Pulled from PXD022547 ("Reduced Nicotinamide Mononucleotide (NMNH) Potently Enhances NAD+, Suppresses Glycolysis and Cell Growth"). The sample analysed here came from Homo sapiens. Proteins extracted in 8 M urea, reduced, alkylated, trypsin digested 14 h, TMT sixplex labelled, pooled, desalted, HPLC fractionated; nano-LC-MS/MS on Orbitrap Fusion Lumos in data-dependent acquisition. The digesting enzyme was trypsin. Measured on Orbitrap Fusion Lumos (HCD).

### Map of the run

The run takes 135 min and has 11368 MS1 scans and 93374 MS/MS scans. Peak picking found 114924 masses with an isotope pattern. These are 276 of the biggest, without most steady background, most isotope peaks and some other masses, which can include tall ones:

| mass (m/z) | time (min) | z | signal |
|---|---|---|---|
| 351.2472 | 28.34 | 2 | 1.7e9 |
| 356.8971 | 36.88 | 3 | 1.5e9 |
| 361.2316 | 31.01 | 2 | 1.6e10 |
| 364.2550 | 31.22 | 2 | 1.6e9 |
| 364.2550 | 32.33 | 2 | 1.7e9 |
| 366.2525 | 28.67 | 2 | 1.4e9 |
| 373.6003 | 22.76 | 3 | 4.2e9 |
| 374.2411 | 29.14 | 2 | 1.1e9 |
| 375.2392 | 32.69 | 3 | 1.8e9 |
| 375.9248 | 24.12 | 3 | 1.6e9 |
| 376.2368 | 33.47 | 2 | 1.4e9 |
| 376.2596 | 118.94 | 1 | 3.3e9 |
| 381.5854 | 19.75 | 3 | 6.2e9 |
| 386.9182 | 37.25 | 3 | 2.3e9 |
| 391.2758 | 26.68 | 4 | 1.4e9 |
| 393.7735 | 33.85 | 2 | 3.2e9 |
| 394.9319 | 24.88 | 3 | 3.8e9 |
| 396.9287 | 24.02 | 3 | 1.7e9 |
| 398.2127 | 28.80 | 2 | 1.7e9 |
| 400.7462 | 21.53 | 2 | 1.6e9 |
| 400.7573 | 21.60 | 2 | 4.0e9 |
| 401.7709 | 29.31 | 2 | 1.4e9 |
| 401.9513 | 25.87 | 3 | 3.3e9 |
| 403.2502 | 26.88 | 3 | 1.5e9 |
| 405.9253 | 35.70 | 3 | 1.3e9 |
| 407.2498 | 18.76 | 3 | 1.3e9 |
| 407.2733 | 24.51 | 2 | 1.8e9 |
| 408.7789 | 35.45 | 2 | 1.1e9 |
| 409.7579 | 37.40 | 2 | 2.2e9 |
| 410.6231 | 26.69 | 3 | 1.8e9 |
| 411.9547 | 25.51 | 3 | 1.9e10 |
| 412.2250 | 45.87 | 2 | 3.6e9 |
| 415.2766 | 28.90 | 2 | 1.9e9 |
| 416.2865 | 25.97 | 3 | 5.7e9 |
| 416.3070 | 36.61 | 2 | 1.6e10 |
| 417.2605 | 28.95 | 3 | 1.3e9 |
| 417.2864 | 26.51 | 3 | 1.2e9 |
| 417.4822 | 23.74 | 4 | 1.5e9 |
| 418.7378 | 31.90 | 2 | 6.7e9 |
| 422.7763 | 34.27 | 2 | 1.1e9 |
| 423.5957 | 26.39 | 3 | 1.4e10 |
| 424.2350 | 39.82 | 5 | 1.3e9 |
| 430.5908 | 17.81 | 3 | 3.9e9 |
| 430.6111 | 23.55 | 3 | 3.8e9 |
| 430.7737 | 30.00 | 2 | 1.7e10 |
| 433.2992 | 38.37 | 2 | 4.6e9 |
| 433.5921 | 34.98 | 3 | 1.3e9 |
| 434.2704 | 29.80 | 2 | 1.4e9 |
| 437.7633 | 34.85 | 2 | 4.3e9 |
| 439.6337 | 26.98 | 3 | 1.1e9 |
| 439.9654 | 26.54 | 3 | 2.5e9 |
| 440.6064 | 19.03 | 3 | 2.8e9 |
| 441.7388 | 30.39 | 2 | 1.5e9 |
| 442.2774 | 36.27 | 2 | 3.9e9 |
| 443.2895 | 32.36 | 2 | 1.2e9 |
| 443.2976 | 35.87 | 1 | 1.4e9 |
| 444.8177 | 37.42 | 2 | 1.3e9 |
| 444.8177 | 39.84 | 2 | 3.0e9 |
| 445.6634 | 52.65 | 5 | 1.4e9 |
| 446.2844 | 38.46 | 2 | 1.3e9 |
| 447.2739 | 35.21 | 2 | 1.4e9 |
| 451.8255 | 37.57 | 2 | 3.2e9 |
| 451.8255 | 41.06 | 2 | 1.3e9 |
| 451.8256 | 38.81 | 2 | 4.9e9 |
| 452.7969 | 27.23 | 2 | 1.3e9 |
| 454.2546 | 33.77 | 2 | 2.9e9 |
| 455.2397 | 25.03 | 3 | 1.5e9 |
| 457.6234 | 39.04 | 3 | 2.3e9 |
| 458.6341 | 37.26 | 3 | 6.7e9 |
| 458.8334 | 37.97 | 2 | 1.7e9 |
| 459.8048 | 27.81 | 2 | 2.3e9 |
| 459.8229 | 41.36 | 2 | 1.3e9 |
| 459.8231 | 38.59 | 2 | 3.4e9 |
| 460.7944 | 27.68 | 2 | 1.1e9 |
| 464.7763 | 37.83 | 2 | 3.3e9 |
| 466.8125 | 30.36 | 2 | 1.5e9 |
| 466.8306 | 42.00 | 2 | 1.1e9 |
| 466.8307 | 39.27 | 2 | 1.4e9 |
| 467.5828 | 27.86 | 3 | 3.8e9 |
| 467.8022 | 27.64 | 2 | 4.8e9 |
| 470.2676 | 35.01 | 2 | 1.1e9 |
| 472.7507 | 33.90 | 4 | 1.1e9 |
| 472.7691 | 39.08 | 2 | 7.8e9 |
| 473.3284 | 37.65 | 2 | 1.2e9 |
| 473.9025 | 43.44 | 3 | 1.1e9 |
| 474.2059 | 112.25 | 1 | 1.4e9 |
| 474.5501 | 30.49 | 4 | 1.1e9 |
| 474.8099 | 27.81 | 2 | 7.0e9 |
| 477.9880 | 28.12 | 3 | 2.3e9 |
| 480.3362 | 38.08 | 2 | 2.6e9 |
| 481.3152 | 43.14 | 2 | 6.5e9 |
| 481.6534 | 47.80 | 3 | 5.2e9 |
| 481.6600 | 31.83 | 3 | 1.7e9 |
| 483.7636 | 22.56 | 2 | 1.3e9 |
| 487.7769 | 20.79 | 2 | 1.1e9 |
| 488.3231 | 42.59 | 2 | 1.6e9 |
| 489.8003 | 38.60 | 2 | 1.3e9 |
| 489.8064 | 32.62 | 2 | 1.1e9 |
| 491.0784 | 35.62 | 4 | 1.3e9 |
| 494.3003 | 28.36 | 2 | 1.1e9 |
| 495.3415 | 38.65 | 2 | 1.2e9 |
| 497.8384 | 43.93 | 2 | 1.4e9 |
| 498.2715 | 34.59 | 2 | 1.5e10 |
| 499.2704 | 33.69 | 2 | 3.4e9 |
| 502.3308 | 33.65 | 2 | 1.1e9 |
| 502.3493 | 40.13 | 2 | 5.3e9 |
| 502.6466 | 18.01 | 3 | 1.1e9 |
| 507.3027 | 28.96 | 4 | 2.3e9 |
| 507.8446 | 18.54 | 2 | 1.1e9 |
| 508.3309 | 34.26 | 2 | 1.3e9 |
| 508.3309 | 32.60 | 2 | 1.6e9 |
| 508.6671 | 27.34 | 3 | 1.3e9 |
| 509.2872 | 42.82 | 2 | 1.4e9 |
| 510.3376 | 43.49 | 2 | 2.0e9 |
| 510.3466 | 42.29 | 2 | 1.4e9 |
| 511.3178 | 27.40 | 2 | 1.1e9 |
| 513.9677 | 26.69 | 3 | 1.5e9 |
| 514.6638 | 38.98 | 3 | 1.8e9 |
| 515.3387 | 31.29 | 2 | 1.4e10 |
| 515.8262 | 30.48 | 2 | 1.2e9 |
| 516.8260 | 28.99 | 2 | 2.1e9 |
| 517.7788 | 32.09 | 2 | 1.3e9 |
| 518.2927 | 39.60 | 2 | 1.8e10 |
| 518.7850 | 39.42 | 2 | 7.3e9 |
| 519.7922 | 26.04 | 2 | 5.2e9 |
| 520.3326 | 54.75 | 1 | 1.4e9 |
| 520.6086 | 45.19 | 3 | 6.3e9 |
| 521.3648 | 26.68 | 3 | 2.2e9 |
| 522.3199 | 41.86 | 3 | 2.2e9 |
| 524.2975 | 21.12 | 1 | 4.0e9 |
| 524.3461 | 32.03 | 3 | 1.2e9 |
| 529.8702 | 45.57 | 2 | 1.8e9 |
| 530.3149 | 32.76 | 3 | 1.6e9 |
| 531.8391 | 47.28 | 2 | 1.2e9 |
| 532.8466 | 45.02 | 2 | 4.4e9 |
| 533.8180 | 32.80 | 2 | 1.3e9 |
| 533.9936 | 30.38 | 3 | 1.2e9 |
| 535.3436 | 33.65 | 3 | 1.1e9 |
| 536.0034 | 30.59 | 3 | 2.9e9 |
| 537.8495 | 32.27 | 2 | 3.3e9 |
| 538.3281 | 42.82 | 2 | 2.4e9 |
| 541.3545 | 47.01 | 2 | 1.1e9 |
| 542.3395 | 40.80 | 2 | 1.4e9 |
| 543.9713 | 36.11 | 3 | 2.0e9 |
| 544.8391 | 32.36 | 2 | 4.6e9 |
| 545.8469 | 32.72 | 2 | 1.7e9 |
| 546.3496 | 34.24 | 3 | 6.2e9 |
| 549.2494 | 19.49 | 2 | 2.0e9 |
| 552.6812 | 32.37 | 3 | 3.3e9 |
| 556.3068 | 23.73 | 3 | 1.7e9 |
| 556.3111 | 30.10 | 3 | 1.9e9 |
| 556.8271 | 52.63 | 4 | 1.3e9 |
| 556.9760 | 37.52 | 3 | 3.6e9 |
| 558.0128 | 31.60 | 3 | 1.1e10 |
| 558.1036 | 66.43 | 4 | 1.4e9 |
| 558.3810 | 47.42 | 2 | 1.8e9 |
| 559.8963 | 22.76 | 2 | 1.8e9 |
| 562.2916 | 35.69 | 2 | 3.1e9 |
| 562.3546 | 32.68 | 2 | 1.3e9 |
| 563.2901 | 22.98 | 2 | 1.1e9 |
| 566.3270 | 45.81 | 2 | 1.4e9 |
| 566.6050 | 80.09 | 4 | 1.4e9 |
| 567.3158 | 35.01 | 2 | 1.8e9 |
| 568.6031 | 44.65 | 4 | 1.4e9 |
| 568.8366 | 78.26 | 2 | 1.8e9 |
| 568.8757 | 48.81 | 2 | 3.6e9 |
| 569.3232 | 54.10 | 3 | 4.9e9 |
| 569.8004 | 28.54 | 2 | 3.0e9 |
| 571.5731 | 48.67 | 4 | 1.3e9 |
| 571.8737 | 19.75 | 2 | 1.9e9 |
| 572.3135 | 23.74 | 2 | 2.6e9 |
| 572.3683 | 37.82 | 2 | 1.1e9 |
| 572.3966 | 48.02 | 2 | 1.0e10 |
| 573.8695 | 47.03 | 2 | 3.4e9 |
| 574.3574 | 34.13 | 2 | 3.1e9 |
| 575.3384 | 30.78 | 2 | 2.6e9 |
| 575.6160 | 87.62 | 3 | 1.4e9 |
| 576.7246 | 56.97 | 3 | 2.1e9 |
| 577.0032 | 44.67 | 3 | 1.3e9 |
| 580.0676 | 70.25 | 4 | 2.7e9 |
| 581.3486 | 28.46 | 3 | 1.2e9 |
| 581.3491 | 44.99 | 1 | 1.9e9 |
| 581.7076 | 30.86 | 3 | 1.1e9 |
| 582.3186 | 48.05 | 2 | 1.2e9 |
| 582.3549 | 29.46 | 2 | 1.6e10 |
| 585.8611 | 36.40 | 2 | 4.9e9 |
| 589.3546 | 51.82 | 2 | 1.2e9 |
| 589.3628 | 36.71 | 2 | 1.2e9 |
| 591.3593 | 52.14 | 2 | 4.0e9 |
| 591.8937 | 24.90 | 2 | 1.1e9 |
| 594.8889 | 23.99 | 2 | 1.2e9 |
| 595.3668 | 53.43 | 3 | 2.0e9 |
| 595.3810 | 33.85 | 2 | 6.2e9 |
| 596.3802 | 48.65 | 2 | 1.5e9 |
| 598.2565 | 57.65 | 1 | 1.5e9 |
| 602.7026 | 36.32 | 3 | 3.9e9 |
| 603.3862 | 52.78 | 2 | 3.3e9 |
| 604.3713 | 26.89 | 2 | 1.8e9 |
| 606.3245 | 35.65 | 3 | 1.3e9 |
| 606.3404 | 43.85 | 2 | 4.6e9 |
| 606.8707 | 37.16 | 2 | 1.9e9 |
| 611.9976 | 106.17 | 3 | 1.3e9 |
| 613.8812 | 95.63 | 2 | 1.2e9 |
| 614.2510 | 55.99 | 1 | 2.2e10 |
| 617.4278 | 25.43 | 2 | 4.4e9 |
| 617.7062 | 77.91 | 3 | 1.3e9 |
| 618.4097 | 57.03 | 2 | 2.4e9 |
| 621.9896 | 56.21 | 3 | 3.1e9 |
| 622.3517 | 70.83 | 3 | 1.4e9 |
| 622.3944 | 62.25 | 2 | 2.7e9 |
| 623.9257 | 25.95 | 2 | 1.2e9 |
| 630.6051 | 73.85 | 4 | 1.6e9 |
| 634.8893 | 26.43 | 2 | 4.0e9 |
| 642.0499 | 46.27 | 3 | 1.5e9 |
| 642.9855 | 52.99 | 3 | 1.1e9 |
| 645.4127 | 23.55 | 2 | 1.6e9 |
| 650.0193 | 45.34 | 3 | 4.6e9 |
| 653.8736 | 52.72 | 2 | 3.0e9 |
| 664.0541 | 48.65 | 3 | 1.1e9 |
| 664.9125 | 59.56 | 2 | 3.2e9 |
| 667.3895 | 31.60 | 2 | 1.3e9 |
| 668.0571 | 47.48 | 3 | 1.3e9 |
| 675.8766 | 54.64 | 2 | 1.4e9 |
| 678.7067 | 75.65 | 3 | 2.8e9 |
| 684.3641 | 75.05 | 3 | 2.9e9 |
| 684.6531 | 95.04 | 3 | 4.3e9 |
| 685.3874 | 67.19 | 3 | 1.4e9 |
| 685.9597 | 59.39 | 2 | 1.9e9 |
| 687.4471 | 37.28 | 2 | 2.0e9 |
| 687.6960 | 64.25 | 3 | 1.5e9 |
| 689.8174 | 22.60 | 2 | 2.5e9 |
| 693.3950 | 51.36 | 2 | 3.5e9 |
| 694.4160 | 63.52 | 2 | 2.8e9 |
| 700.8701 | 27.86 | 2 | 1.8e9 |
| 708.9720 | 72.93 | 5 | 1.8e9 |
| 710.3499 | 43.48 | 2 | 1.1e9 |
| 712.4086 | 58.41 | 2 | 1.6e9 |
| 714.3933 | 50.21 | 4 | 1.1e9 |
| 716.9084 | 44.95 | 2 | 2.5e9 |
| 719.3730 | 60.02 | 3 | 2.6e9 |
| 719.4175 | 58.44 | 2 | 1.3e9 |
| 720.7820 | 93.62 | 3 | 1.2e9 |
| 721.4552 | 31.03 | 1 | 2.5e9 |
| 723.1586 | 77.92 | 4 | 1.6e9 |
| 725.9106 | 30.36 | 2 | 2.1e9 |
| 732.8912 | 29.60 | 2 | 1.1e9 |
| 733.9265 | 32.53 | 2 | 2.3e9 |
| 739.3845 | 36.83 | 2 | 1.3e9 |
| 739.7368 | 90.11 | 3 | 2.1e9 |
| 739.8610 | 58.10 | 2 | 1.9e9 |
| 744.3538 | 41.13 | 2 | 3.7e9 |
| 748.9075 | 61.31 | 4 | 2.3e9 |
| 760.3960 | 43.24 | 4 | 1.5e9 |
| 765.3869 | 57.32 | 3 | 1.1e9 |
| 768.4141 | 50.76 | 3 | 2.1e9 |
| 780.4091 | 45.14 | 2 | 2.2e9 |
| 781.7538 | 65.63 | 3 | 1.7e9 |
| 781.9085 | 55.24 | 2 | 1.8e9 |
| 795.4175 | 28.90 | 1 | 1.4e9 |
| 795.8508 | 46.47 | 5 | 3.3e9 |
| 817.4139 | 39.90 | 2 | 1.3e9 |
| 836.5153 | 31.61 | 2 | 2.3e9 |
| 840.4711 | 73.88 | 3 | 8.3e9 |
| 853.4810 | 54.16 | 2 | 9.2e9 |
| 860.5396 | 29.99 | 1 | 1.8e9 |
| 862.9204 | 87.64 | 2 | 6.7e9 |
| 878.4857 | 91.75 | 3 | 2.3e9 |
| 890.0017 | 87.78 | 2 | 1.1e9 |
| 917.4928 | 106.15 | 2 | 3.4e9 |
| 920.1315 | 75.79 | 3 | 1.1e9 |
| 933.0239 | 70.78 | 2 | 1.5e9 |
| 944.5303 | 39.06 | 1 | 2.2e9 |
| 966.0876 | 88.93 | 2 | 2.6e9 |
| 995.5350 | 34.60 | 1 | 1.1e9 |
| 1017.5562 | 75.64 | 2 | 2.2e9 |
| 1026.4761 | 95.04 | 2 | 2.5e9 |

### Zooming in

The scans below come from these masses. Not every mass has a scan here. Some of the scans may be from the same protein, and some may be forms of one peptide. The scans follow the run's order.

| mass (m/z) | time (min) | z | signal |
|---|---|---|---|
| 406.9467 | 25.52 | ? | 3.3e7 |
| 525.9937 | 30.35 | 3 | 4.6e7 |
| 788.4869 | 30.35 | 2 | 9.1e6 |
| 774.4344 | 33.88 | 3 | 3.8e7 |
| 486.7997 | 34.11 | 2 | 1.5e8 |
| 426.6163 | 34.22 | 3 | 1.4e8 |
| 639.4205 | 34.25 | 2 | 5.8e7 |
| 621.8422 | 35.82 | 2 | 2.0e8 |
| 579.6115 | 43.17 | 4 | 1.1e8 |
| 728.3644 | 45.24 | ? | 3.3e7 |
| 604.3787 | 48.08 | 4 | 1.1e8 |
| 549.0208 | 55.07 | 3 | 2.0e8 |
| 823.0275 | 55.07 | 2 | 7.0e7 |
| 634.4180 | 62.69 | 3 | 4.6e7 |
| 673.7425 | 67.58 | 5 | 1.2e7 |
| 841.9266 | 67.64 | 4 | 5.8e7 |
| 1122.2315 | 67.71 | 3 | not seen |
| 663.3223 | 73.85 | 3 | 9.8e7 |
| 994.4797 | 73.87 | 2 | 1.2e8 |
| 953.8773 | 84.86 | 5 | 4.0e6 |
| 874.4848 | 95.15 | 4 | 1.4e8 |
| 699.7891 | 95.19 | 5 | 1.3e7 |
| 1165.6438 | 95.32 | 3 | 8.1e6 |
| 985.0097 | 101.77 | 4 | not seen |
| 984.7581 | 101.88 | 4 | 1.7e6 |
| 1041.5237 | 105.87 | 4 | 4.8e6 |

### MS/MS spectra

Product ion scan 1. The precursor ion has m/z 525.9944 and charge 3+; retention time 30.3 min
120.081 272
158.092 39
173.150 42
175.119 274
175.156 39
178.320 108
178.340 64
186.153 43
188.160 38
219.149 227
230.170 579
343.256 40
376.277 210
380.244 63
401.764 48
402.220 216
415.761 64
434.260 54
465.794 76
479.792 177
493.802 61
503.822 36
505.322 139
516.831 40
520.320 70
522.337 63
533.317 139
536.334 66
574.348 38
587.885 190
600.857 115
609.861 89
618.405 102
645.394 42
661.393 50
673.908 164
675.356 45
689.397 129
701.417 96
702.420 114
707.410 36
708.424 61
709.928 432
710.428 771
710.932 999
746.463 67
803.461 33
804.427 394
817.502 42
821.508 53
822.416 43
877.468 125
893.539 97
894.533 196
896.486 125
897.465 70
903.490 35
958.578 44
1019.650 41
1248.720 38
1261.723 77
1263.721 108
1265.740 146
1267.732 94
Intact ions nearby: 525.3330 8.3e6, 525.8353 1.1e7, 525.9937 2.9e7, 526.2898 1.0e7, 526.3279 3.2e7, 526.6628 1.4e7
Possible sequences: {"[TMT6plex]-GDK[TMT6plex]AQIEK[TMT6plex]": "very high"}
Fragment matches:
230.170 → cleaved tag
376.277 → y_1
380.244 → b_3++
402.220 → b_2
415.761 → b_4++
479.792 → b_5++
505.322 → y_2
520.320 → p-NH3+++
536.334 → b_6++
587.885 → y_6++
600.857 → b_7++
618.405 → y_3
645.394 → y_7++
746.463 → y_4
817.502 → y_5
958.578 → b_5

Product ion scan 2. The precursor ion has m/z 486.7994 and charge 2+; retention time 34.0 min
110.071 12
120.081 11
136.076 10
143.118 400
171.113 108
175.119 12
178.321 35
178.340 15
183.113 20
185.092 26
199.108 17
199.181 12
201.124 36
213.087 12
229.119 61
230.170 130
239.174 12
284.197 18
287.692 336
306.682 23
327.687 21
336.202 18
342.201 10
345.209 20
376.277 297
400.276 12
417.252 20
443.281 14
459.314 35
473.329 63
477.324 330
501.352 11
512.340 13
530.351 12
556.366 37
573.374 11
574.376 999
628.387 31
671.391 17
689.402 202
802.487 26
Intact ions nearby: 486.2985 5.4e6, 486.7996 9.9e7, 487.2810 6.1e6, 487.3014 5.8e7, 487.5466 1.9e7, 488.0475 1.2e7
Possible sequences: {"GIIDPTK[TMT6plex]": "very high"}
Fragment matches:
143.118 → a_2
171.113 → b_2
185.092 → internal DP-CO
199.108 → internal PT
201.124 → internal ID-CO
213.087 → internal DP
229.119 → internal ID
230.170 → cleaved tag
284.197 → b_3
336.202 → y_4-H2O++
342.201 → internal IID
345.209 → y_4++
376.277 → y_1
459.314 → y_2-H2O
477.324 → y_2
556.366 → y_3-H2O
574.376 → y_3
671.391 → y_4-H2O
689.402 → y_4
802.487 → y_5

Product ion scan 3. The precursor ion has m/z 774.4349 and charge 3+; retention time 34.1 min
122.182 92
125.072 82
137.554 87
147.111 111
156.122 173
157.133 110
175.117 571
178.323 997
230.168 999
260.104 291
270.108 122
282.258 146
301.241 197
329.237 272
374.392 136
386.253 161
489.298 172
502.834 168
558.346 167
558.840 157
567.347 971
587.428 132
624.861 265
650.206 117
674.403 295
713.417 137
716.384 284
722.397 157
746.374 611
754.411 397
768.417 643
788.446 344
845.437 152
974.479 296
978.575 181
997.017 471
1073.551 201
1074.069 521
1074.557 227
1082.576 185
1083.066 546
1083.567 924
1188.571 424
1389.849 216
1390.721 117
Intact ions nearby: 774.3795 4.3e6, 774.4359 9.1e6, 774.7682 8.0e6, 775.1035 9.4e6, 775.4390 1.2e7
Possible sequences: {"[TMT6plex]-VGGTSDVEVN[Deamidated]EK[TMT6plex]K[TMT6plex]DR": "very high"}
Fragment matches:
175.117 → y_1
230.168 → cleaved tag
301.241 → a_1
329.237 → b_1
386.253 → b_2
502.834 → y_4++
558.346 → y_5-H2O++
558.840 → y_5-NH3++
567.347 → y_5++
624.861 → y_6++
674.403 → y_7++
746.374 → b_6
768.417 → p-H2O+++
788.446 → y_9++
845.437 → b_7
974.479 → b_8
997.017 → y_14++
1073.551 → b_9
1074.069 → b_14++
1074.557 → b_9 isotope
1188.571 → b_10

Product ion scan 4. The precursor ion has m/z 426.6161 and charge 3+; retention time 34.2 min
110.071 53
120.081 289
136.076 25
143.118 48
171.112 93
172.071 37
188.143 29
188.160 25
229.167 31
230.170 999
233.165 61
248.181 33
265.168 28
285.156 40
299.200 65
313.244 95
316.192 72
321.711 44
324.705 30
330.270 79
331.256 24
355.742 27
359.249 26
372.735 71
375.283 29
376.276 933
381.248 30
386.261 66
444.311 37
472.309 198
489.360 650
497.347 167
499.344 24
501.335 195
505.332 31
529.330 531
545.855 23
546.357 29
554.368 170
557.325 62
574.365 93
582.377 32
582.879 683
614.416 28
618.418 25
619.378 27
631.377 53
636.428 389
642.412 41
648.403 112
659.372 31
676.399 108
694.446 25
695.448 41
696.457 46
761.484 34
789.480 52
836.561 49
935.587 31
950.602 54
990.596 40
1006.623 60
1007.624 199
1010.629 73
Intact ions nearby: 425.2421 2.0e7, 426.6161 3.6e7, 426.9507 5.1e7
Possible sequences: {"IGNK[TMT6plex]FLK[TMT6plex]": "very high"}
Fragment matches:
120.081 → immonium F
143.118 → a_2
171.112 → b_2
172.071 → internal GN
230.170 → cleaved tag
285.156 → b_3
321.711 → b_4++
359.249 → y_1-NH3
376.276 → y_1
444.311 → internal NK[TMT6plex]-CO
472.309 → internal NK[TMT6plex]
489.360 → y_2
497.347 → y_4++
505.332 → internal K[TMT6plex]F
529.330 → internal GNK[TMT6plex]
545.855 → y_5-NH3++
546.357 → y_5-NH3++ isotope
554.368 → y_5++
574.365 → y_6-NH3++
582.879 → y_6++
614.416 → a_4
618.418 → y_3-H2O
619.378 → internal NK[TMT6plex]F
636.428 → y_3
642.412 → b_4
676.399 → internal GNK[TMT6plex]F
761.484 → a_5
789.480 → b_5

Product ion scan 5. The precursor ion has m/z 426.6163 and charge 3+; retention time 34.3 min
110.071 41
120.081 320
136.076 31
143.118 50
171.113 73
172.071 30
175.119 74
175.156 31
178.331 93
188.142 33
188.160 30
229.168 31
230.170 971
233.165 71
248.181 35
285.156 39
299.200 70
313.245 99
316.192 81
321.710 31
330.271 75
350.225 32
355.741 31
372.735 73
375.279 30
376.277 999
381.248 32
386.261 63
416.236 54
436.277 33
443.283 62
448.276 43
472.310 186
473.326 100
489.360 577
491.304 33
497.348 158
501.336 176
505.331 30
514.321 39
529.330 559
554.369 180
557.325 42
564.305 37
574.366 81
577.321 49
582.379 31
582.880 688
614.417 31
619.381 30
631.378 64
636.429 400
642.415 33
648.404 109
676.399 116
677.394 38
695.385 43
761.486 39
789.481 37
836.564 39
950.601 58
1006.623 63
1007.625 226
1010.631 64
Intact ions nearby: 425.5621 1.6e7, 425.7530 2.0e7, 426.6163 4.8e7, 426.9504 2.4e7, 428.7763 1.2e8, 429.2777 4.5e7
Same precursor as scan 4 and at about the same time. The peaks in common include scan 4's b_4++, b_5, y_1, y_2, y_3, y_4++, y_5++ and y_6++.
Possible sequences: {"IGNK[TMT6plex]FLK[TMT6plex]": "very high"}
Fragment matches:
120.081 → immonium F
143.118 → a_2
171.113 → b_2
172.071 → internal GN
230.170 → cleaved tag
285.156 → b_3
321.710 → b_4++
376.277 → y_1
472.310 → internal NK[TMT6plex]
489.360 → y_2
497.348 → y_4++
505.331 → internal K[TMT6plex]F
529.330 → internal GNK[TMT6plex]
554.369 → y_5++
574.366 → y_6-NH3++
582.880 → y_6++
614.417 → a_4
619.381 → internal NK[TMT6plex]F
636.429 → y_3
642.415 → b_4
676.399 → internal GNK[TMT6plex]F
761.486 → a_5
789.481 → b_5

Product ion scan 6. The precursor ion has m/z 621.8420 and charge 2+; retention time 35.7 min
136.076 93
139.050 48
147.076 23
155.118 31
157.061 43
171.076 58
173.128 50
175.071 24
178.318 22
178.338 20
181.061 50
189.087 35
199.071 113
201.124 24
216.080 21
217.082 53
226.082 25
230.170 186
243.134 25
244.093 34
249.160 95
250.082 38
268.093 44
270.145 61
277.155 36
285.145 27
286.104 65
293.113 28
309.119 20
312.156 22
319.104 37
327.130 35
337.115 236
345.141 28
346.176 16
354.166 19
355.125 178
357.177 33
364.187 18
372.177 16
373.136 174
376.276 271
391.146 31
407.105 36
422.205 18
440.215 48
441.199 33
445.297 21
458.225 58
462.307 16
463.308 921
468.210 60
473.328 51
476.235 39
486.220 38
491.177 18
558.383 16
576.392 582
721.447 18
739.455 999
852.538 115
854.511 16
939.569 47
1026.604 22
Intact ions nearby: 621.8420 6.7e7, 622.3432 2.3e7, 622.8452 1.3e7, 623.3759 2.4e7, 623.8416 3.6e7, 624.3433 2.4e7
Possible sequences: {"ESSSIYISK[TMT6plex]": "very high"}
Fragment matches:
136.076 → immonium Y
147.076 → internal SS-CO
157.061 → internal SS-H2O
173.128 → internal SI-CO
175.071 → internal SS
189.087 → a_2
199.071 → b_2-H2O
201.124 → internal SI
217.082 → b_2
230.170 → cleaved tag
249.160 → internal IY-CO
277.155 → internal IY
286.104 → b_3-H2O
346.176 → internal SIY-H2O
364.187 → internal SIY
373.136 → b_4-H2O
376.276 → y_1
391.146 → b_4
445.297 → y_2-H2O
463.308 → y_2
486.220 → b_5-H2O
558.383 → y_3-H2O
576.392 → y_3
721.447 → y_4-H2O
739.455 → y_4
852.538 → y_5
939.569 → y_6
1026.604 → y_7

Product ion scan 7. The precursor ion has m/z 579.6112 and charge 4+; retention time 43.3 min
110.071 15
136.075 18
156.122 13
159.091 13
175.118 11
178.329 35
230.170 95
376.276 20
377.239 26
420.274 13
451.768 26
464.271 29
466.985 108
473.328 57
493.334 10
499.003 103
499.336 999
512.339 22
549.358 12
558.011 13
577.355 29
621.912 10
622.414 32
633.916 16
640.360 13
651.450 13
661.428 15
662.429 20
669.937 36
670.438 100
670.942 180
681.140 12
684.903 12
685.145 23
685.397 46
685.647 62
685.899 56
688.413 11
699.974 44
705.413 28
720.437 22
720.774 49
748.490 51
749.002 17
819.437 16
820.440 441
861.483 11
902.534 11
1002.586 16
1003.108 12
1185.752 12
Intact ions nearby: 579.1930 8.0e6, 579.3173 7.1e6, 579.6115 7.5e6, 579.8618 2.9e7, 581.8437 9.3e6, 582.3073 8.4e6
Possible sequences: {"[TMT6plex]-FSLQDPPNK[TMT6plex]K[TMT6plex]PK[TMT6plex]": "very high"}
Fragment matches:
230.170 → cleaved tag
376.276 → y_1
377.239 → b_1
464.271 → b_2
466.985 → y_6+++
473.328 → y_2
499.336 → y_7+++
549.358 → a_3
577.355 → b_3
651.450 → y_5++
699.974 → y_6++
705.413 → b_4
820.440 → b_5

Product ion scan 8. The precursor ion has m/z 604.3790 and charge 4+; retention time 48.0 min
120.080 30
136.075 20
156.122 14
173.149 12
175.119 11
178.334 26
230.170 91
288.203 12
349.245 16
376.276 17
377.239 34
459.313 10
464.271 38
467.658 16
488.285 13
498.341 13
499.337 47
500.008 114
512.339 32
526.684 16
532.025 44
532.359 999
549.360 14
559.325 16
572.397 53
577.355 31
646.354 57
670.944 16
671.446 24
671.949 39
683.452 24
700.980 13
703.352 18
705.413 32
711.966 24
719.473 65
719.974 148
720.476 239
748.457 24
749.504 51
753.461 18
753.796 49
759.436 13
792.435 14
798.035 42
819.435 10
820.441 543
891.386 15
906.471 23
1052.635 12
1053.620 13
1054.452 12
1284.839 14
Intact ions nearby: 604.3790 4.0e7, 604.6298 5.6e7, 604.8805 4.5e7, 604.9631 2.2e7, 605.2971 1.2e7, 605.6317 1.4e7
Compared with scan 7, the neutral mass is about 99.07 Da heavier. Recurring here: that scan's b_1, b_2, b_3, b_4 and b_5. Moved by the same mass, divided by the ion's charge: scan 7's y_2 to 572.397 (y_3 here), y_5++ to 700.980 (y_6++ here), y_6++ to 749.504 (y_7++ here), y_6+++ to 500.008 (y_7+++ here), y_7+++ to 532.359 (y_8+++ here).
Possible sequences: {"[TMT6plex]-FSLQDPPNK[TMT6plex]K[TMT6plex]PK[TMT6plex]V": "very high"}
Fragment matches:
120.080 → immonium F
230.170 → cleaved tag
349.245 → a_1
377.239 → b_1
464.271 → b_2
467.658 → y_6+++
500.008 → y_7+++
532.359 → y_8+++
549.360 → a_3
572.397 → y_3
577.355 → b_3
700.980 → y_6++
705.413 → b_4
749.504 → y_7++
798.035 → y_8++
820.441 → b_5

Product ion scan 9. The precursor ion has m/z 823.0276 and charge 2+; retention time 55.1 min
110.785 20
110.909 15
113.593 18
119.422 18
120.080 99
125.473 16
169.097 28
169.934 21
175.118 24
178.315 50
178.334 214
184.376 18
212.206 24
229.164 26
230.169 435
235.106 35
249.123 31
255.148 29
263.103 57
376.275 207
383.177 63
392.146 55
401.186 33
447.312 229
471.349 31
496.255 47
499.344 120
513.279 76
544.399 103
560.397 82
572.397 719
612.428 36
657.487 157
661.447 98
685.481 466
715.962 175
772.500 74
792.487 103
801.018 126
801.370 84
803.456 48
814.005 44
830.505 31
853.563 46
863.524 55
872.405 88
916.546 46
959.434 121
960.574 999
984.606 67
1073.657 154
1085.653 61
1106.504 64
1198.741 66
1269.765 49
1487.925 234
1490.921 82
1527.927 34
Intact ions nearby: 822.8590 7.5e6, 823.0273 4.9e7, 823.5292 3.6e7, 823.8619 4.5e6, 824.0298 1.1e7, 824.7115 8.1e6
Possible sequences: {"TLK[TMT6plex]IPAMTIAK[TMT6plex]": "very high"}
Fragment matches:
169.097 → internal PA
230.169 → cleaved tag
376.275 → y_1
401.186 → internal PAMT
447.312 → y_2
471.349 → internal LK[TMT6plex]
544.399 → a_3
560.397 → y_3
572.397 → b_3
657.487 → a_4
661.447 → y_4
685.481 → b_4
715.962 → y_9++
772.500 → y_10++
792.487 → y_5
853.563 → b_6
863.524 → y_6
960.574 → y_7
984.606 → b_7
1073.657 → y_8
1085.653 → b_8
1198.741 → b_9
1269.765 → b_10

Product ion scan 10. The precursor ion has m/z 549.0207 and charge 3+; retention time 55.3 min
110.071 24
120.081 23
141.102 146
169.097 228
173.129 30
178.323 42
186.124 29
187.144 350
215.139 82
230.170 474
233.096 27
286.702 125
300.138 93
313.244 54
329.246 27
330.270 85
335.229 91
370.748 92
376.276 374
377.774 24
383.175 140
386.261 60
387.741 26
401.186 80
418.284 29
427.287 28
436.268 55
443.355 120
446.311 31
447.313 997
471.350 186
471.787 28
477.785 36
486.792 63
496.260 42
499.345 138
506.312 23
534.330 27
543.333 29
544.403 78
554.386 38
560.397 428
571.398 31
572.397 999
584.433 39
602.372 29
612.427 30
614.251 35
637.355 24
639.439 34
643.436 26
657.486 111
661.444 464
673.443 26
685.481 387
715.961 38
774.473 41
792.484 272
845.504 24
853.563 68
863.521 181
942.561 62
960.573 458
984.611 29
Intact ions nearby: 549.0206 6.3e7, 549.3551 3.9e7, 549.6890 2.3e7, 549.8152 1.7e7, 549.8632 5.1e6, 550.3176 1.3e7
Same neutral mass as scan 9, at another charge and at about the same time. Shared peaks include scan 9's y_1, y_2, y_3, y_4, y_5, y_6, y_7 and y_9++.
Possible sequences: {"TLK[TMT6plex]IPAMTIAK[TMT6plex]": "very high"}
Fragment matches:
141.102 → internal PA-CO
169.097 → internal PA
187.144 → a_2
215.139 → b_2
230.170 → cleaved tag
233.096 → internal MT
286.702 → b_3++
300.138 → internal PAM
376.276 → y_1
387.741 → y_5-H2O++
401.186 → internal PAMT
418.284 → b_6-H2O++
427.287 → b_6++
443.355 → internal LK[TMT6plex]-CO
447.313 → y_2
471.350 → internal LK[TMT6plex]
471.787 → y_7-H2O++
534.330 → b_8-H2O++
543.333 → b_8++
544.403 → a_3
554.386 → b_3-H2O
560.397 → y_3
572.397 → b_3
584.433 → internal LK[TMT6plex]I
639.439 → internal K[TMT6plex]IPA
643.436 → y_4-H2O
657.486 → a_4
661.444 → y_4
685.481 → b_4
715.961 → y_9++
774.473 → y_5-H2O
792.484 → y_5
845.504 → y_6-H2O
853.563 → b_6
863.521 → y_6
942.561 → y_7-H2O
960.573 → y_7
984.611 → b_7

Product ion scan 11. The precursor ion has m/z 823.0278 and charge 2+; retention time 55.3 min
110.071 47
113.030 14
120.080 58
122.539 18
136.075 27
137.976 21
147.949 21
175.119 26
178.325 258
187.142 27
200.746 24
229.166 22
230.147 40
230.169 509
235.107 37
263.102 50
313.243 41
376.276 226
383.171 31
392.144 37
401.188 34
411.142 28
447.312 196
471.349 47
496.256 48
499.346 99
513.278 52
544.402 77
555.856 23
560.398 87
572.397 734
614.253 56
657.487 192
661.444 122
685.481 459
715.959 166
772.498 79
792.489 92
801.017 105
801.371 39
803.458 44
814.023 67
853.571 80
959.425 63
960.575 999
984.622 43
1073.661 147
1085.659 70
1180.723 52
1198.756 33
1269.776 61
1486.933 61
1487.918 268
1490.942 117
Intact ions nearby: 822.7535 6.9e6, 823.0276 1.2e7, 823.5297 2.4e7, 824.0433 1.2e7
Same precursor as scan 9 and at about the same time. The peaks in common include that scan's y_2, y_3, y_4, y_5, y_7, y_8, y_9++ and y_10++.
Possible sequences: {"TLK[TMT6plex]IPAMTIAK[TMT6plex]": "very high"}
Fragment matches:
187.142 → a_2
230.169 → cleaved tag
376.276 → y_1
401.188 → internal PAMT
447.312 → y_2
471.349 → internal LK[TMT6plex]
544.402 → a_3
560.398 → y_3
572.397 → b_3
657.487 → a_4
661.444 → y_4
685.481 → b_4
715.959 → y_9++
772.498 → y_10++
792.489 → y_5
814.023 → p-H2O++
853.571 → b_6
960.575 → y_7
984.622 → b_7
1073.661 → y_8
1085.659 → b_8
1180.723 → b_9-H2O
1269.776 → b_10

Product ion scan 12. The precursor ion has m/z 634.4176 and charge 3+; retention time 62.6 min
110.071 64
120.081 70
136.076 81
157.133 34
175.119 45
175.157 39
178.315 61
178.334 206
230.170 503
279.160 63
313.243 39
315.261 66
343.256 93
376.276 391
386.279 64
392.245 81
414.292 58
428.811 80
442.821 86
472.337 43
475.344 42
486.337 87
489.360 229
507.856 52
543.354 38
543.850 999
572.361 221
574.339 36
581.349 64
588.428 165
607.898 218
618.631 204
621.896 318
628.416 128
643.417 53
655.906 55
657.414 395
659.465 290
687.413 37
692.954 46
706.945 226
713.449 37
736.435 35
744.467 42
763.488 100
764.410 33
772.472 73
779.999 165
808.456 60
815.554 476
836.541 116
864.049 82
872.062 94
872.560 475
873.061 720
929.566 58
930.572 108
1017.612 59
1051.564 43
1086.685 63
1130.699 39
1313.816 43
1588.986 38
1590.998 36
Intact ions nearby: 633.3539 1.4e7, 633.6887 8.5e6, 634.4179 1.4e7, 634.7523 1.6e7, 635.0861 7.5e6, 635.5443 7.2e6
Possible sequences: {"[TMT6plex]-LAK[TMT6plex]LSDGVAVLK[TMT6plex]": "very high"}
Fragment matches:
230.170 → cleaved tag
315.261 → a_1
343.256 → b_1
376.276 → y_1
386.279 → b_3++
414.292 → b_2
442.821 → b_4++
472.337 → y_2-NH3
486.337 → b_5++
489.360 → y_2
543.850 → b_6++
572.361 → b_7++
588.428 → y_3
621.896 → b_8++
628.416 → p-H2O+++
657.414 → b_9++
659.465 → y_4
706.945 → b_10++
763.488 → b_11++
779.999 → y_11++
815.554 → y_6
1017.612 → y_8
1086.685 → b_6
1130.699 → y_9
1313.816 → b_9

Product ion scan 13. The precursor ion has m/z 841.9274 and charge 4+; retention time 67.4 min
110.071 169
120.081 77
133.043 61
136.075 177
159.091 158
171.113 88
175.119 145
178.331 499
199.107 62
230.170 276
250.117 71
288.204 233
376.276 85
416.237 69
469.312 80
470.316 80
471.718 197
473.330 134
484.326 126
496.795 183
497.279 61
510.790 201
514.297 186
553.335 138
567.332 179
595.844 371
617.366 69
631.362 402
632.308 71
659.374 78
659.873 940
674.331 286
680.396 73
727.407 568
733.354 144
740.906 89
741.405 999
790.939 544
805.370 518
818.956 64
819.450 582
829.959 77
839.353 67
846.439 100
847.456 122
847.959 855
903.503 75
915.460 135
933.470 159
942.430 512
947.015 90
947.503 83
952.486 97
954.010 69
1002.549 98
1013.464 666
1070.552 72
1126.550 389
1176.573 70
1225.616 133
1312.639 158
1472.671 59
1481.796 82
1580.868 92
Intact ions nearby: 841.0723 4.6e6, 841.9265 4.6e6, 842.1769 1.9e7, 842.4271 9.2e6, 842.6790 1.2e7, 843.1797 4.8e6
Possible sequences: {"[TMT6plex]-K[TMT6plex]IC[Carbamidomethyl]C[Carbamidomethyl]IGAGYVGGPTC[Carbamidomethyl]SVIAHMC[Carbamidomethyl]PEIR": "very high"}
Fragment matches:
110.071 → immonium H
133.043 → immonium C(cam)
136.075 → immonium Y
171.113 → internal IG
175.119 → y_1
199.107 → internal PT
230.170 → cleaved tag
288.204 → y_2
471.718 → y_7++
510.790 → b_4++
514.297 → y_4
567.332 → b_5++
595.844 → b_6++
631.362 → b_7++
659.873 → b_8++
674.331 → y_5
741.405 → b_9++
790.939 → b_10++
805.370 → y_6
819.450 → b_11++
847.959 → b_12++
942.430 → y_7
947.015 → b_14++
1013.464 → y_8
1126.550 → y_9
1225.616 → y_10
1312.639 → y_11
1472.671 → y_12
1481.796 → b_9
1580.868 → b_10

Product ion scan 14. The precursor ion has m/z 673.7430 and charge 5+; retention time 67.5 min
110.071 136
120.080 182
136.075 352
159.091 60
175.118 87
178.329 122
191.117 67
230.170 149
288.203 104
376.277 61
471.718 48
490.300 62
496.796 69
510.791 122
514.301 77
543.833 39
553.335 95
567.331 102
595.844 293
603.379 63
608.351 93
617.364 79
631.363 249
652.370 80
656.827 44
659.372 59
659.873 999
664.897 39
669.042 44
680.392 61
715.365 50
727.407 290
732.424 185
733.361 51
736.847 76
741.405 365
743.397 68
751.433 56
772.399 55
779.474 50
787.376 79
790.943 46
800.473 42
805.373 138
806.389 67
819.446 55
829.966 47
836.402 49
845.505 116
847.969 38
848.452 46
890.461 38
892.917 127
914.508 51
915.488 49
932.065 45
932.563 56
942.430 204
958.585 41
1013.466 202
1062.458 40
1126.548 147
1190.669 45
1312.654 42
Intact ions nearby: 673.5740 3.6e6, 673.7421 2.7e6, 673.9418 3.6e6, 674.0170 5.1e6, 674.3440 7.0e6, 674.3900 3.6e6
The same neutral mass as scan 13, at another charge and at about the same time. Recurring here: scan 13's y_2, y_4, y_6, y_7, y_7++, y_8, y_9 and y_11.
Possible sequences: {"[TMT6plex]-K[TMT6plex]IC[Carbamidomethyl]C[Carbamidomethyl]IGAGYVGGPTC[Carbamidomethyl]SVIAHMC[Carbamidomethyl]PEIR": "very high"}
Fragment matches:
110.071 → immonium H
136.075 → immonium Y
175.118 → y_1
230.170 → cleaved tag
288.203 → y_2
471.718 → y_7++
510.791 → b_4++
514.301 → y_4
567.331 → b_5++
595.844 → b_6++
631.363 → b_7++
656.827 → y_11++
659.873 → b_8++
736.847 → y_12++
741.405 → b_9++
787.376 → y_13++
790.943 → b_10++
805.373 → y_6
819.446 → b_11++
847.969 → b_12++
892.917 → y_16++
942.430 → y_7
1013.466 → y_8
1126.548 → y_9
1190.669 → b_6
1312.654 → y_11

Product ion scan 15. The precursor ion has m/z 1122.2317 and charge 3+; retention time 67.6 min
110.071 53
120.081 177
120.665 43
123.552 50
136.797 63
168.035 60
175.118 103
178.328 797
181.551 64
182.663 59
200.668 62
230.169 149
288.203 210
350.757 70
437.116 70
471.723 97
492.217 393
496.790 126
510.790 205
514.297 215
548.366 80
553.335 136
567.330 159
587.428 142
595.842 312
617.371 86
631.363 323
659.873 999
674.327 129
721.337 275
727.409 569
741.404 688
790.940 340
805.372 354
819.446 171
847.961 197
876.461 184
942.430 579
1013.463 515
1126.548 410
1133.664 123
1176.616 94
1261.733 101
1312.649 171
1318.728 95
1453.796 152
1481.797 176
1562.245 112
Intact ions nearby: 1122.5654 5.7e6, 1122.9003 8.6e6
The same neutral mass as scan 14, in a different charge state and at about the same time. Shared peaks include scan 14's y_2, y_4, y_6, y_7, y_7++, y_8, y_9 and y_11.
Possible sequences: {"[TMT6plex]-K[TMT6plex]IC[Carbamidomethyl]C[Carbamidomethyl]IGAGYVGGPTC[Carbamidomethyl]SVIAHMC[Carbamidomethyl]PEIR": "very high"}
Fragment matches:
110.071 → immonium H
175.118 → y_1
230.169 → cleaved tag
288.203 → y_2
350.757 → b_2++
471.723 → y_7++
510.790 → b_4++
514.297 → y_4
567.330 → b_5++
587.428 → b_1
595.842 → b_6++
631.363 → b_7++
659.873 → b_8++
674.327 → y_5
741.404 → b_9++
790.940 → b_10++
805.372 → y_6
819.446 → b_11++
847.961 → b_12++
942.430 → y_7
1013.463 → y_8
1126.548 → y_9
1133.664 → b_5
1176.616 → b_18++
1261.733 → b_7
1312.649 → y_11
1318.728 → b_8
1453.796 → a_9
1481.797 → b_9

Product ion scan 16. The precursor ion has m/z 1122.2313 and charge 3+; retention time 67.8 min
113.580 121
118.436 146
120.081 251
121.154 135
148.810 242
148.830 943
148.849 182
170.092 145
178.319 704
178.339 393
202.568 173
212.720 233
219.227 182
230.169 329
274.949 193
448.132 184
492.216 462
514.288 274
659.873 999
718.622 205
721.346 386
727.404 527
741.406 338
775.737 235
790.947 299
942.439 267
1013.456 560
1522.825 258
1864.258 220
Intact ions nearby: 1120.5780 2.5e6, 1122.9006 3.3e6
Same precursor as scan 15 and at about the same time. Recurring here: scan 15's b_8++, b_9++, b_10++, y_4, y_7 and y_8.
Possible sequences: {"[TMT6plex]-K[TMT6plex]IC[Carbamidomethyl]C[Carbamidomethyl]IGAGYVGGPTC[Carbamidomethyl]SVIAHMC[Carbamidomethyl]PEIR": "low"}
Fragment matches:
230.169 → cleaved tag
514.288 → y_4
659.873 → b_8++
741.406 → b_9++
790.947 → b_10++
942.439 → y_7
1013.456 → y_8

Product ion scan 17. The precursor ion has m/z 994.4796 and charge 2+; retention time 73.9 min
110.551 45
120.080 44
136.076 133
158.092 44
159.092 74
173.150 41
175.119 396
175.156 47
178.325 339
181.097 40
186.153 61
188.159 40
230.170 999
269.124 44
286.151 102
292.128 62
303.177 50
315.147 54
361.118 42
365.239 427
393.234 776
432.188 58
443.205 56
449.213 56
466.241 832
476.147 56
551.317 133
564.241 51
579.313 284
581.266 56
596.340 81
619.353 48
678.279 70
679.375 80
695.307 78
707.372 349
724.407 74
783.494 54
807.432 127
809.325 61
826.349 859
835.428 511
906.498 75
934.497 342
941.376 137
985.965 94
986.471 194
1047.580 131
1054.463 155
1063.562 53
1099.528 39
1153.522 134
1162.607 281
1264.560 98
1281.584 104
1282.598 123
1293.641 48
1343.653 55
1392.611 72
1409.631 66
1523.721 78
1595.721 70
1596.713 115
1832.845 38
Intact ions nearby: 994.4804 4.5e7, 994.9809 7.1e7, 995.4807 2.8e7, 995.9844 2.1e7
Possible sequences: {"[TMT6plex]-YWQQVIDMNDYQR": "very high"}
Fragment matches:
136.076 → immonium Y
158.092 → y_1-NH3
159.092 → immonium W
175.119 → y_1
230.170 → cleaved tag
286.151 → y_2-NH3
292.128 → internal YQ
303.177 → y_2
315.147 → internal WQ
361.118 → internal DMN
365.239 → a_1
393.234 → b_1
443.205 → internal WQQ
449.213 → y_3-NH3
466.241 → y_3
476.147 → internal DMND
551.317 → a_2
564.241 → y_4-NH3
579.313 → b_2
581.266 → y_4
678.279 → y_5-NH3
679.375 → a_3
695.307 → y_5
707.372 → b_3
807.432 → a_4
809.325 → y_6-NH3
826.349 → y_6
835.428 → b_4
906.498 → a_5
934.497 → b_5
941.376 → y_7
985.965 → p-NH3++
986.471 → p-NH3++ isotope
1047.580 → b_6
1054.463 → y_8
1153.522 → y_9
1162.607 → b_7
1264.560 → y_10-NH3
1281.584 → y_10
1282.598 → y_10 isotope
1293.641 → b_8
1392.611 → y_11-NH3
1409.631 → y_11
1595.721 → y_12
1596.713 → y_12 isotope

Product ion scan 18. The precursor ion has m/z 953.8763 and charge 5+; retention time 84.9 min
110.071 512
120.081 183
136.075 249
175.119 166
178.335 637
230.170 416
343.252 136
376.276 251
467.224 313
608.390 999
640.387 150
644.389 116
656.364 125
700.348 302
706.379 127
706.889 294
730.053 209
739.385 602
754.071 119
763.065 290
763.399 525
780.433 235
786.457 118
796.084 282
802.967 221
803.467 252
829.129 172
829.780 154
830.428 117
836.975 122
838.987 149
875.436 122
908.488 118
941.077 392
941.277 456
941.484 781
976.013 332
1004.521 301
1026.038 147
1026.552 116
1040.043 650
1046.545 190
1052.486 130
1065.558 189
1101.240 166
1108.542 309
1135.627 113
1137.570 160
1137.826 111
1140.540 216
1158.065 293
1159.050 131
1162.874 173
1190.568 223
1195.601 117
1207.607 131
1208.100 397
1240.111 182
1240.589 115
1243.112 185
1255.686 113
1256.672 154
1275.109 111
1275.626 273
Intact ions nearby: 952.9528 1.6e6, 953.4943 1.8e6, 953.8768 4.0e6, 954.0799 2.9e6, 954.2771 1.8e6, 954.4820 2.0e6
Possible sequences: {"[TMT6plex]-LVTISK[TMT6plex]DPYEAC[Carbamidomethyl]DGAHAVVIC[Carbamidomethyl]TEWDM[Oxidation]FK[TMT6plex]ELDYER as its M+1 isotope": "high"}
Fragment matches:
110.071 → immonium H
120.081 → immonium F
136.075 → immonium Y
175.119 → y_1
230.170 → cleaved tag
343.252 → b_1
467.224 → y_3
608.390 → b_7++
739.385 → b_16+++
763.065 → b_17+++
763.399 → b_17+++ isotope
796.084 → b_18+++
802.967 → b_10++
803.467 → b_10++ isotope
976.013 → b_13++
1004.521 → b_14++
1040.043 → b_15++
1140.540 → y_15++
1243.112 → y_18-CH4SO++
1275.109 → y_18++

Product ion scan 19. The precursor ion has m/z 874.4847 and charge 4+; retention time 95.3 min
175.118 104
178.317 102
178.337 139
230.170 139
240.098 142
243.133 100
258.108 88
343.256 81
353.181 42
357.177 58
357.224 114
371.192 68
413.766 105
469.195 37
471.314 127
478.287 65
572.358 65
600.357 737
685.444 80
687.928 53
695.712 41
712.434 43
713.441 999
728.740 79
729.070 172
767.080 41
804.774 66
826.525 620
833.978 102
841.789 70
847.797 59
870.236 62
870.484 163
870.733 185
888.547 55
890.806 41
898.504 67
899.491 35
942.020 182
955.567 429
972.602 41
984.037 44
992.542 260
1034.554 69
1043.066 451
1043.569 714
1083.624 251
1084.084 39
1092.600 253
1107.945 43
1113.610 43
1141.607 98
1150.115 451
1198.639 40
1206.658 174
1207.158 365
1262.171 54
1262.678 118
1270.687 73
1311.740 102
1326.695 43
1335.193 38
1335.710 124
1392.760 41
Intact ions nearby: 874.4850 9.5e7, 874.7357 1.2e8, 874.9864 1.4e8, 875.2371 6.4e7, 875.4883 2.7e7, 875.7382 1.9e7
Possible sequences: {"[TMT6plex]-IQEIIEQLDVTTSEYEK[TMT6plex]EK[TMT6plex]LNER": "very high"}
Fragment matches:
175.118 → y_1
230.170 → cleaved tag
240.098 → internal QE-H2O
243.133 → internal EI
258.108 → internal QE
343.256 → b_1
353.181 → internal QEI-H2O
357.177 → internal QLD
371.192 → internal QEI
471.314 → b_2
572.358 → a_3
600.357 → b_3
685.444 → a_4
687.928 → y_7++
695.712 → y_13+++
713.441 → b_4
728.740 → y_14+++
729.070 → y_14+++ isotope
767.080 → y_15+++
804.774 → y_16+++
826.525 → b_5
833.978 → y_9++
870.236 → p-NH3++++
870.484 → p-NH3++++ isotope
870.733 → p-NH3++++ 2nd isotope
888.547 → y_5
898.504 → y_10++
942.020 → y_11++
955.567 → b_6
984.037 → y_12-NH3++
992.542 → y_12++
1034.554 → y_13-NH3++
1043.066 → y_13++
1043.569 → y_13++ isotope
1083.624 → b_7
1084.084 → y_14-NH3++
1092.600 → y_14++
1141.607 → y_15-NH3++
1150.115 → y_15++
1206.658 → y_16++
1207.158 → y_16++ isotope
1262.171 → y_17-NH3++
1262.678 → y_17-NH3++ isotope
1270.687 → y_17++
1311.740 → b_9
1326.695 → y_18-NH3++

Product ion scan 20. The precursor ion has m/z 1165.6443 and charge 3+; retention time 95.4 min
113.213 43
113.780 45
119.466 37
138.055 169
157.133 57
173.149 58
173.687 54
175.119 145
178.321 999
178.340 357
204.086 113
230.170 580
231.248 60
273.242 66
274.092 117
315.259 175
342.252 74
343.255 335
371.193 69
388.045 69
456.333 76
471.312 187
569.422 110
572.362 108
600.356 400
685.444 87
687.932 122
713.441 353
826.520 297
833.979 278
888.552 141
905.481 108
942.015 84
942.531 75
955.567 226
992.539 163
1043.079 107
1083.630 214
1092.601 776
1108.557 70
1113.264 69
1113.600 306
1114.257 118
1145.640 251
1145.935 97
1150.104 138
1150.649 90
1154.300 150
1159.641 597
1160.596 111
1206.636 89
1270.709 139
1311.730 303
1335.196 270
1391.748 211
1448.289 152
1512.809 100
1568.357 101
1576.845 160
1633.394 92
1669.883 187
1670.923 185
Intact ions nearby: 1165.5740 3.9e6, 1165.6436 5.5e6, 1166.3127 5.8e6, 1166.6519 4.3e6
Same neutral mass as scan 19, at another charge and at about the same time. Shared peaks include that scan's y_7++, y_9++, y_11++, y_12++, y_13++, y_14++, y_15++ and y_16++.
Possible sequences: {"[TMT6plex]-IQEIIEQLDVTTSEYEK[TMT6plex]EK[TMT6plex]LNER": "very high"}
Fragment matches:
175.119 → y_1
230.170 → cleaved tag
315.259 → a_1
343.255 → b_1
371.193 → internal QEI
471.312 → b_2
572.362 → a_3
600.356 → b_3
685.444 → a_4
687.932 → y_7++
713.441 → b_4
826.520 → b_5
833.979 → y_9++
888.552 → y_5
942.015 → y_11++
955.567 → b_6
992.539 → y_12++
1043.079 → y_13++
1083.630 → b_7
1092.601 → y_14++
1150.104 → y_15++
1159.641 → p-H2O+++
1206.636 → y_16++
1311.730 → b_9
1335.196 → y_18++
1391.748 → y_19++
1448.289 → y_20++
1512.809 → y_21++
1576.845 → y_22++

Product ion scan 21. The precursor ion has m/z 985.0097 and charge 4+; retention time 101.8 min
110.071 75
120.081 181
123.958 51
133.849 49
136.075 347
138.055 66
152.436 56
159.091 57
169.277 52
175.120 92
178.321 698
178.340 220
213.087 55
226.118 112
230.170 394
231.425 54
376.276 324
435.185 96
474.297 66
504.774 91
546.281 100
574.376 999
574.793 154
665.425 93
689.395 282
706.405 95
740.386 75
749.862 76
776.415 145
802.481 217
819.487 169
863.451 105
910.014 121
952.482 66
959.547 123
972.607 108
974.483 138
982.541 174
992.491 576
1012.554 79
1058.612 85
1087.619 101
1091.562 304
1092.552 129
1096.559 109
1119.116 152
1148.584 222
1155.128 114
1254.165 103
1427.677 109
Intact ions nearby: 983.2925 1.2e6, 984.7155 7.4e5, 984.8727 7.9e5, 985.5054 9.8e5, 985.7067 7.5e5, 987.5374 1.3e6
Possible sequences: {"[TMT6plex]-IMQSSSEVGYDAMAGDFVNM[Oxidation]VEK[TMT6plex]GIIDPTK[TMT6plex] as its M+1 isotope": "very high"}
Fragment matches:
120.081 → immonium F
136.075 → immonium Y
213.087 → internal DP
230.170 → cleaved tag
376.276 → y_1
435.185 → internal VGYD
474.297 → b_2
574.376 → y_3
665.425 → y_8++
689.395 → b_4
776.415 → b_5
802.481 → y_5
863.451 → b_6
910.014 → y_12++
959.547 → y_13++
972.607 → y_7
974.483 → b_7-H2O
992.491 → b_7
1091.562 → b_8
1119.116 → y_16++
1148.584 → b_9

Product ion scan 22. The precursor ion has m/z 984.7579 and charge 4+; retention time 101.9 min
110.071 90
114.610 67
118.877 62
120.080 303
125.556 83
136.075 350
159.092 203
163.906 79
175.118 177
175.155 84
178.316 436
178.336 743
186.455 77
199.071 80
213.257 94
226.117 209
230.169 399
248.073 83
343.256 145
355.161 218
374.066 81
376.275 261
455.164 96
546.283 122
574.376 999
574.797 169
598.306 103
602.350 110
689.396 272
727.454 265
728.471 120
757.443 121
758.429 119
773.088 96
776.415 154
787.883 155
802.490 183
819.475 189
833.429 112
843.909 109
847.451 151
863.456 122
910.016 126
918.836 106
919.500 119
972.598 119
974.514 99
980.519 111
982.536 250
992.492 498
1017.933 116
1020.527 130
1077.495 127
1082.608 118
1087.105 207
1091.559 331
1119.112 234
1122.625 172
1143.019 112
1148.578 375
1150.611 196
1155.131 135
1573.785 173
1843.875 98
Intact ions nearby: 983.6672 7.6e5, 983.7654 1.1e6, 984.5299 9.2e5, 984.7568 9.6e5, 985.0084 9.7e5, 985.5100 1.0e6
Compared with scan 2, this peptide measures about 2963.42 Da heavier. Recurring here: that scan's y_1, y_3 and y_5.
Possible sequences: {"[TMT6plex]-IMQSSSEVGYDAMAGDFVNM[Oxidation]VEK[TMT6plex]GIIDPTK[TMT6plex]": "moderate", "[TMT6plex]-IMQSSSEVGYDAM[Oxidation]AGDFVNMVEK[TMT6plex]GIIDPTK[TMT6plex]": "very low"}
Localization is not certain.
Fragment matches (best match):
120.080 → immonium F
136.075 → immonium Y
230.169 → cleaved tag
343.256 → b_1
376.275 → y_1
574.376 → y_3
602.350 → b_3
689.396 → b_4
776.415 → b_5
802.490 → y_5
863.456 → b_6
910.016 → y_12++
972.598 → y_7
980.519 → p-NH3++++
992.492 → b_7
1091.559 → b_8
1119.112 → y_16++
1148.578 → b_9

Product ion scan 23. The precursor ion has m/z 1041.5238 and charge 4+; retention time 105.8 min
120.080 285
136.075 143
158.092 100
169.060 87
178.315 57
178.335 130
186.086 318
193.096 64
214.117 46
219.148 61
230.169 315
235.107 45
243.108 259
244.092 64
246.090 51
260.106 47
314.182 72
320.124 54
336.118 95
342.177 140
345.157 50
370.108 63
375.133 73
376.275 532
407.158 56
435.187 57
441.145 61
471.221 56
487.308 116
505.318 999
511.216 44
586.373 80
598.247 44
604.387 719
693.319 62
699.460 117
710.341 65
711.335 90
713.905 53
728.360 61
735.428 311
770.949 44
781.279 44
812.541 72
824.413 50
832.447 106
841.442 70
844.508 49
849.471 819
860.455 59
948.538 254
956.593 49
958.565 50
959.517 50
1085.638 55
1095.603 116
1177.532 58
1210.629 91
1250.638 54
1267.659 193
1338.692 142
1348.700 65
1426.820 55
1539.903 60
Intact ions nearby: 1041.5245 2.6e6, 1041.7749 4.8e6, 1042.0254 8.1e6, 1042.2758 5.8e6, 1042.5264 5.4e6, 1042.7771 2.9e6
Possible sequences: {"NAGVEGSLIVEK[TMT6plex]IMQSSSEVGYDAMAGDFVNMVEK[TMT6plex]": "very high"}
Fragment matches:
120.080 → immonium F
136.075 → immonium Y
158.092 → a_2
169.060 → b_2-NH3
186.086 → b_2
214.117 → internal VN
230.169 → cleaved tag
243.108 → b_3
244.092 → internal AGD
246.090 → internal NM
260.106 → internal MQ
314.182 → a_4
320.124 → internal GDF
336.118 → internal GYD
342.177 → b_4
345.157 → internal VNM
375.133 → internal MAGD
376.275 → y_1
407.158 → internal GYDA
435.187 → internal VGYD
471.221 → b_5
487.308 → y_2-H2O
505.318 → y_2
511.216 → b_6-NH3
586.373 → y_3-H2O
598.247 → b_7-NH3
604.387 → y_3
699.460 → internal IVEK[TMT6plex]
710.341 → b_8-H2O
711.335 → b_8-NH3
713.905 → b_12++
728.360 → b_8
735.428 → y_4
824.413 → b_9-NH3
832.447 → y_5-NH3
841.442 → b_9
849.471 → y_5
948.538 → y_6
1095.603 → y_7
1210.629 → y_8
1250.638 → y_9-NH3
1267.659 → y_9
1338.692 → y_10
1426.820 → b_12
1539.903 → b_13

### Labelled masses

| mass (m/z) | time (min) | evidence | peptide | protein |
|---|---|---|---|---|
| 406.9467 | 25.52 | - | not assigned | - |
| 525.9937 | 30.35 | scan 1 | [TMT6plex]-GDK[TMT6plex]AQIEK[TMT6plex] | HSPD1 |
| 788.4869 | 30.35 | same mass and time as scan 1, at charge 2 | [TMT6plex]-GDK[TMT6plex]AQIEK[TMT6plex] | HSPD1 |
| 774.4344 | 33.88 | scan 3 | [TMT6plex]-VGGTSDVEVN[Deamidated]EK[TMT6plex]K[TMT6plex]DR | HSPD1 |
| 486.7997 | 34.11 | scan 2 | GIIDPTK[TMT6plex] | HSPD1 |
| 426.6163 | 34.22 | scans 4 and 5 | IGNK[TMT6plex]FLK[TMT6plex] | UGDH |
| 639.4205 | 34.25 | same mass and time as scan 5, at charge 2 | IGNK[TMT6plex]FLK[TMT6plex] | UGDH |
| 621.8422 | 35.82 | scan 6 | ESSSIYISK[TMT6plex] | UGDH |
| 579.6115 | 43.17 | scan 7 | [TMT6plex]-FSLQDPPNK[TMT6plex]K[TMT6plex]PK[TMT6plex] | UGDH |
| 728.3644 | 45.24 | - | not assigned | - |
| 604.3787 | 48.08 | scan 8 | [TMT6plex]-FSLQDPPNK[TMT6plex]K[TMT6plex]PK[TMT6plex]V | UGDH |
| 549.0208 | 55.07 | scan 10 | TLK[TMT6plex]IPAMTIAK[TMT6plex] | HSPD1 |
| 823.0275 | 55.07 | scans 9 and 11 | TLK[TMT6plex]IPAMTIAK[TMT6plex] | HSPD1 |
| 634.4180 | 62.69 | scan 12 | [TMT6plex]-LAK[TMT6plex]LSDGVAVLK[TMT6plex] | HSPD1 |
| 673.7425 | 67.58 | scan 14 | [TMT6plex]-K[TMT6plex]IC[Carbamidomethyl]C[Carbamidomethyl]IGAGYVGGPTC[Carbamidomethyl]SVIAHMC[Carbamidomethyl]PEIR | UGDH |
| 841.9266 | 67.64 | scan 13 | [TMT6plex]-K[TMT6plex]IC[Carbamidomethyl]C[Carbamidomethyl]IGAGYVGGPTC[Carbamidomethyl]SVIAHMC[Carbamidomethyl]PEIR | UGDH |
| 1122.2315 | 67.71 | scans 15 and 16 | [TMT6plex]-K[TMT6plex]IC[Carbamidomethyl]C[Carbamidomethyl]IGAGYVGGPTC[Carbamidomethyl]SVIAHMC[Carbamidomethyl]PEIR | UGDH |
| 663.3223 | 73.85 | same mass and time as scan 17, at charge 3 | [TMT6plex]-YWQQVIDMNDYQR | UGDH |
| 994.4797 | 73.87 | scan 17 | [TMT6plex]-YWQQVIDMNDYQR | UGDH |
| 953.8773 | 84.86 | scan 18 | [TMT6plex]-LVTISK[TMT6plex]DPYEAC[Carbamidomethyl]DGAHAVVIC[Carbamidomethyl]TEWDM[Oxidation]FK[TMT6plex]ELDYER as its M+1 isotope | UGDH |
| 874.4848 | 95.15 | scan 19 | [TMT6plex]-IQEIIEQLDVTTSEYEK[TMT6plex]EK[TMT6plex]LNER | HSPD1 |
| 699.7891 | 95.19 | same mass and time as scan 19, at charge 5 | [TMT6plex]-IQEIIEQLDVTTSEYEK[TMT6plex]EK[TMT6plex]LNER | HSPD1 |
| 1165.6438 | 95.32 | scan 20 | [TMT6plex]-IQEIIEQLDVTTSEYEK[TMT6plex]EK[TMT6plex]LNER | HSPD1 |
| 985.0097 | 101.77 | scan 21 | [TMT6plex]-IMQSSSEVGYDAMAGDFVNM[Oxidation]VEK[TMT6plex]GIIDPTK[TMT6plex] as its M+1 isotope | HSPD1 |
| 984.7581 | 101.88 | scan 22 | [TMT6plex]-IMQSSSEVGYDAMAGDFVNM[Oxidation]VEK[TMT6plex]GIIDPTK[TMT6plex] (site uncertain) | HSPD1 |
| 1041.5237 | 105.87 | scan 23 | NAGVEGSLIVEK[TMT6plex]IMQSSSEVGYDAMAGDFVNMVEK[TMT6plex] | HSPD1 |

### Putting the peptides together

- Scans 1, 2, 3, 9, 10, 11, 12, 19, 20, 21, 22 and 23: 8 peptides of 60 kDa heat shock protein, mitochondrial (HSPD1, P10809). These scans cover residues 362-369, 371-420 and 471-523 of its 573 residues.
- Scans 4, 5, 6, 7, 8, 13, 14, 15, 17 and 18: 7 peptides of UDP-glucose 6-dehydrogenase (UGDH, O60701). These scans cover residues 6-31, 261-267, 299-311, 347-355, 394-427 and 482-494 of its 494 residues. Scan 16 may belong here too.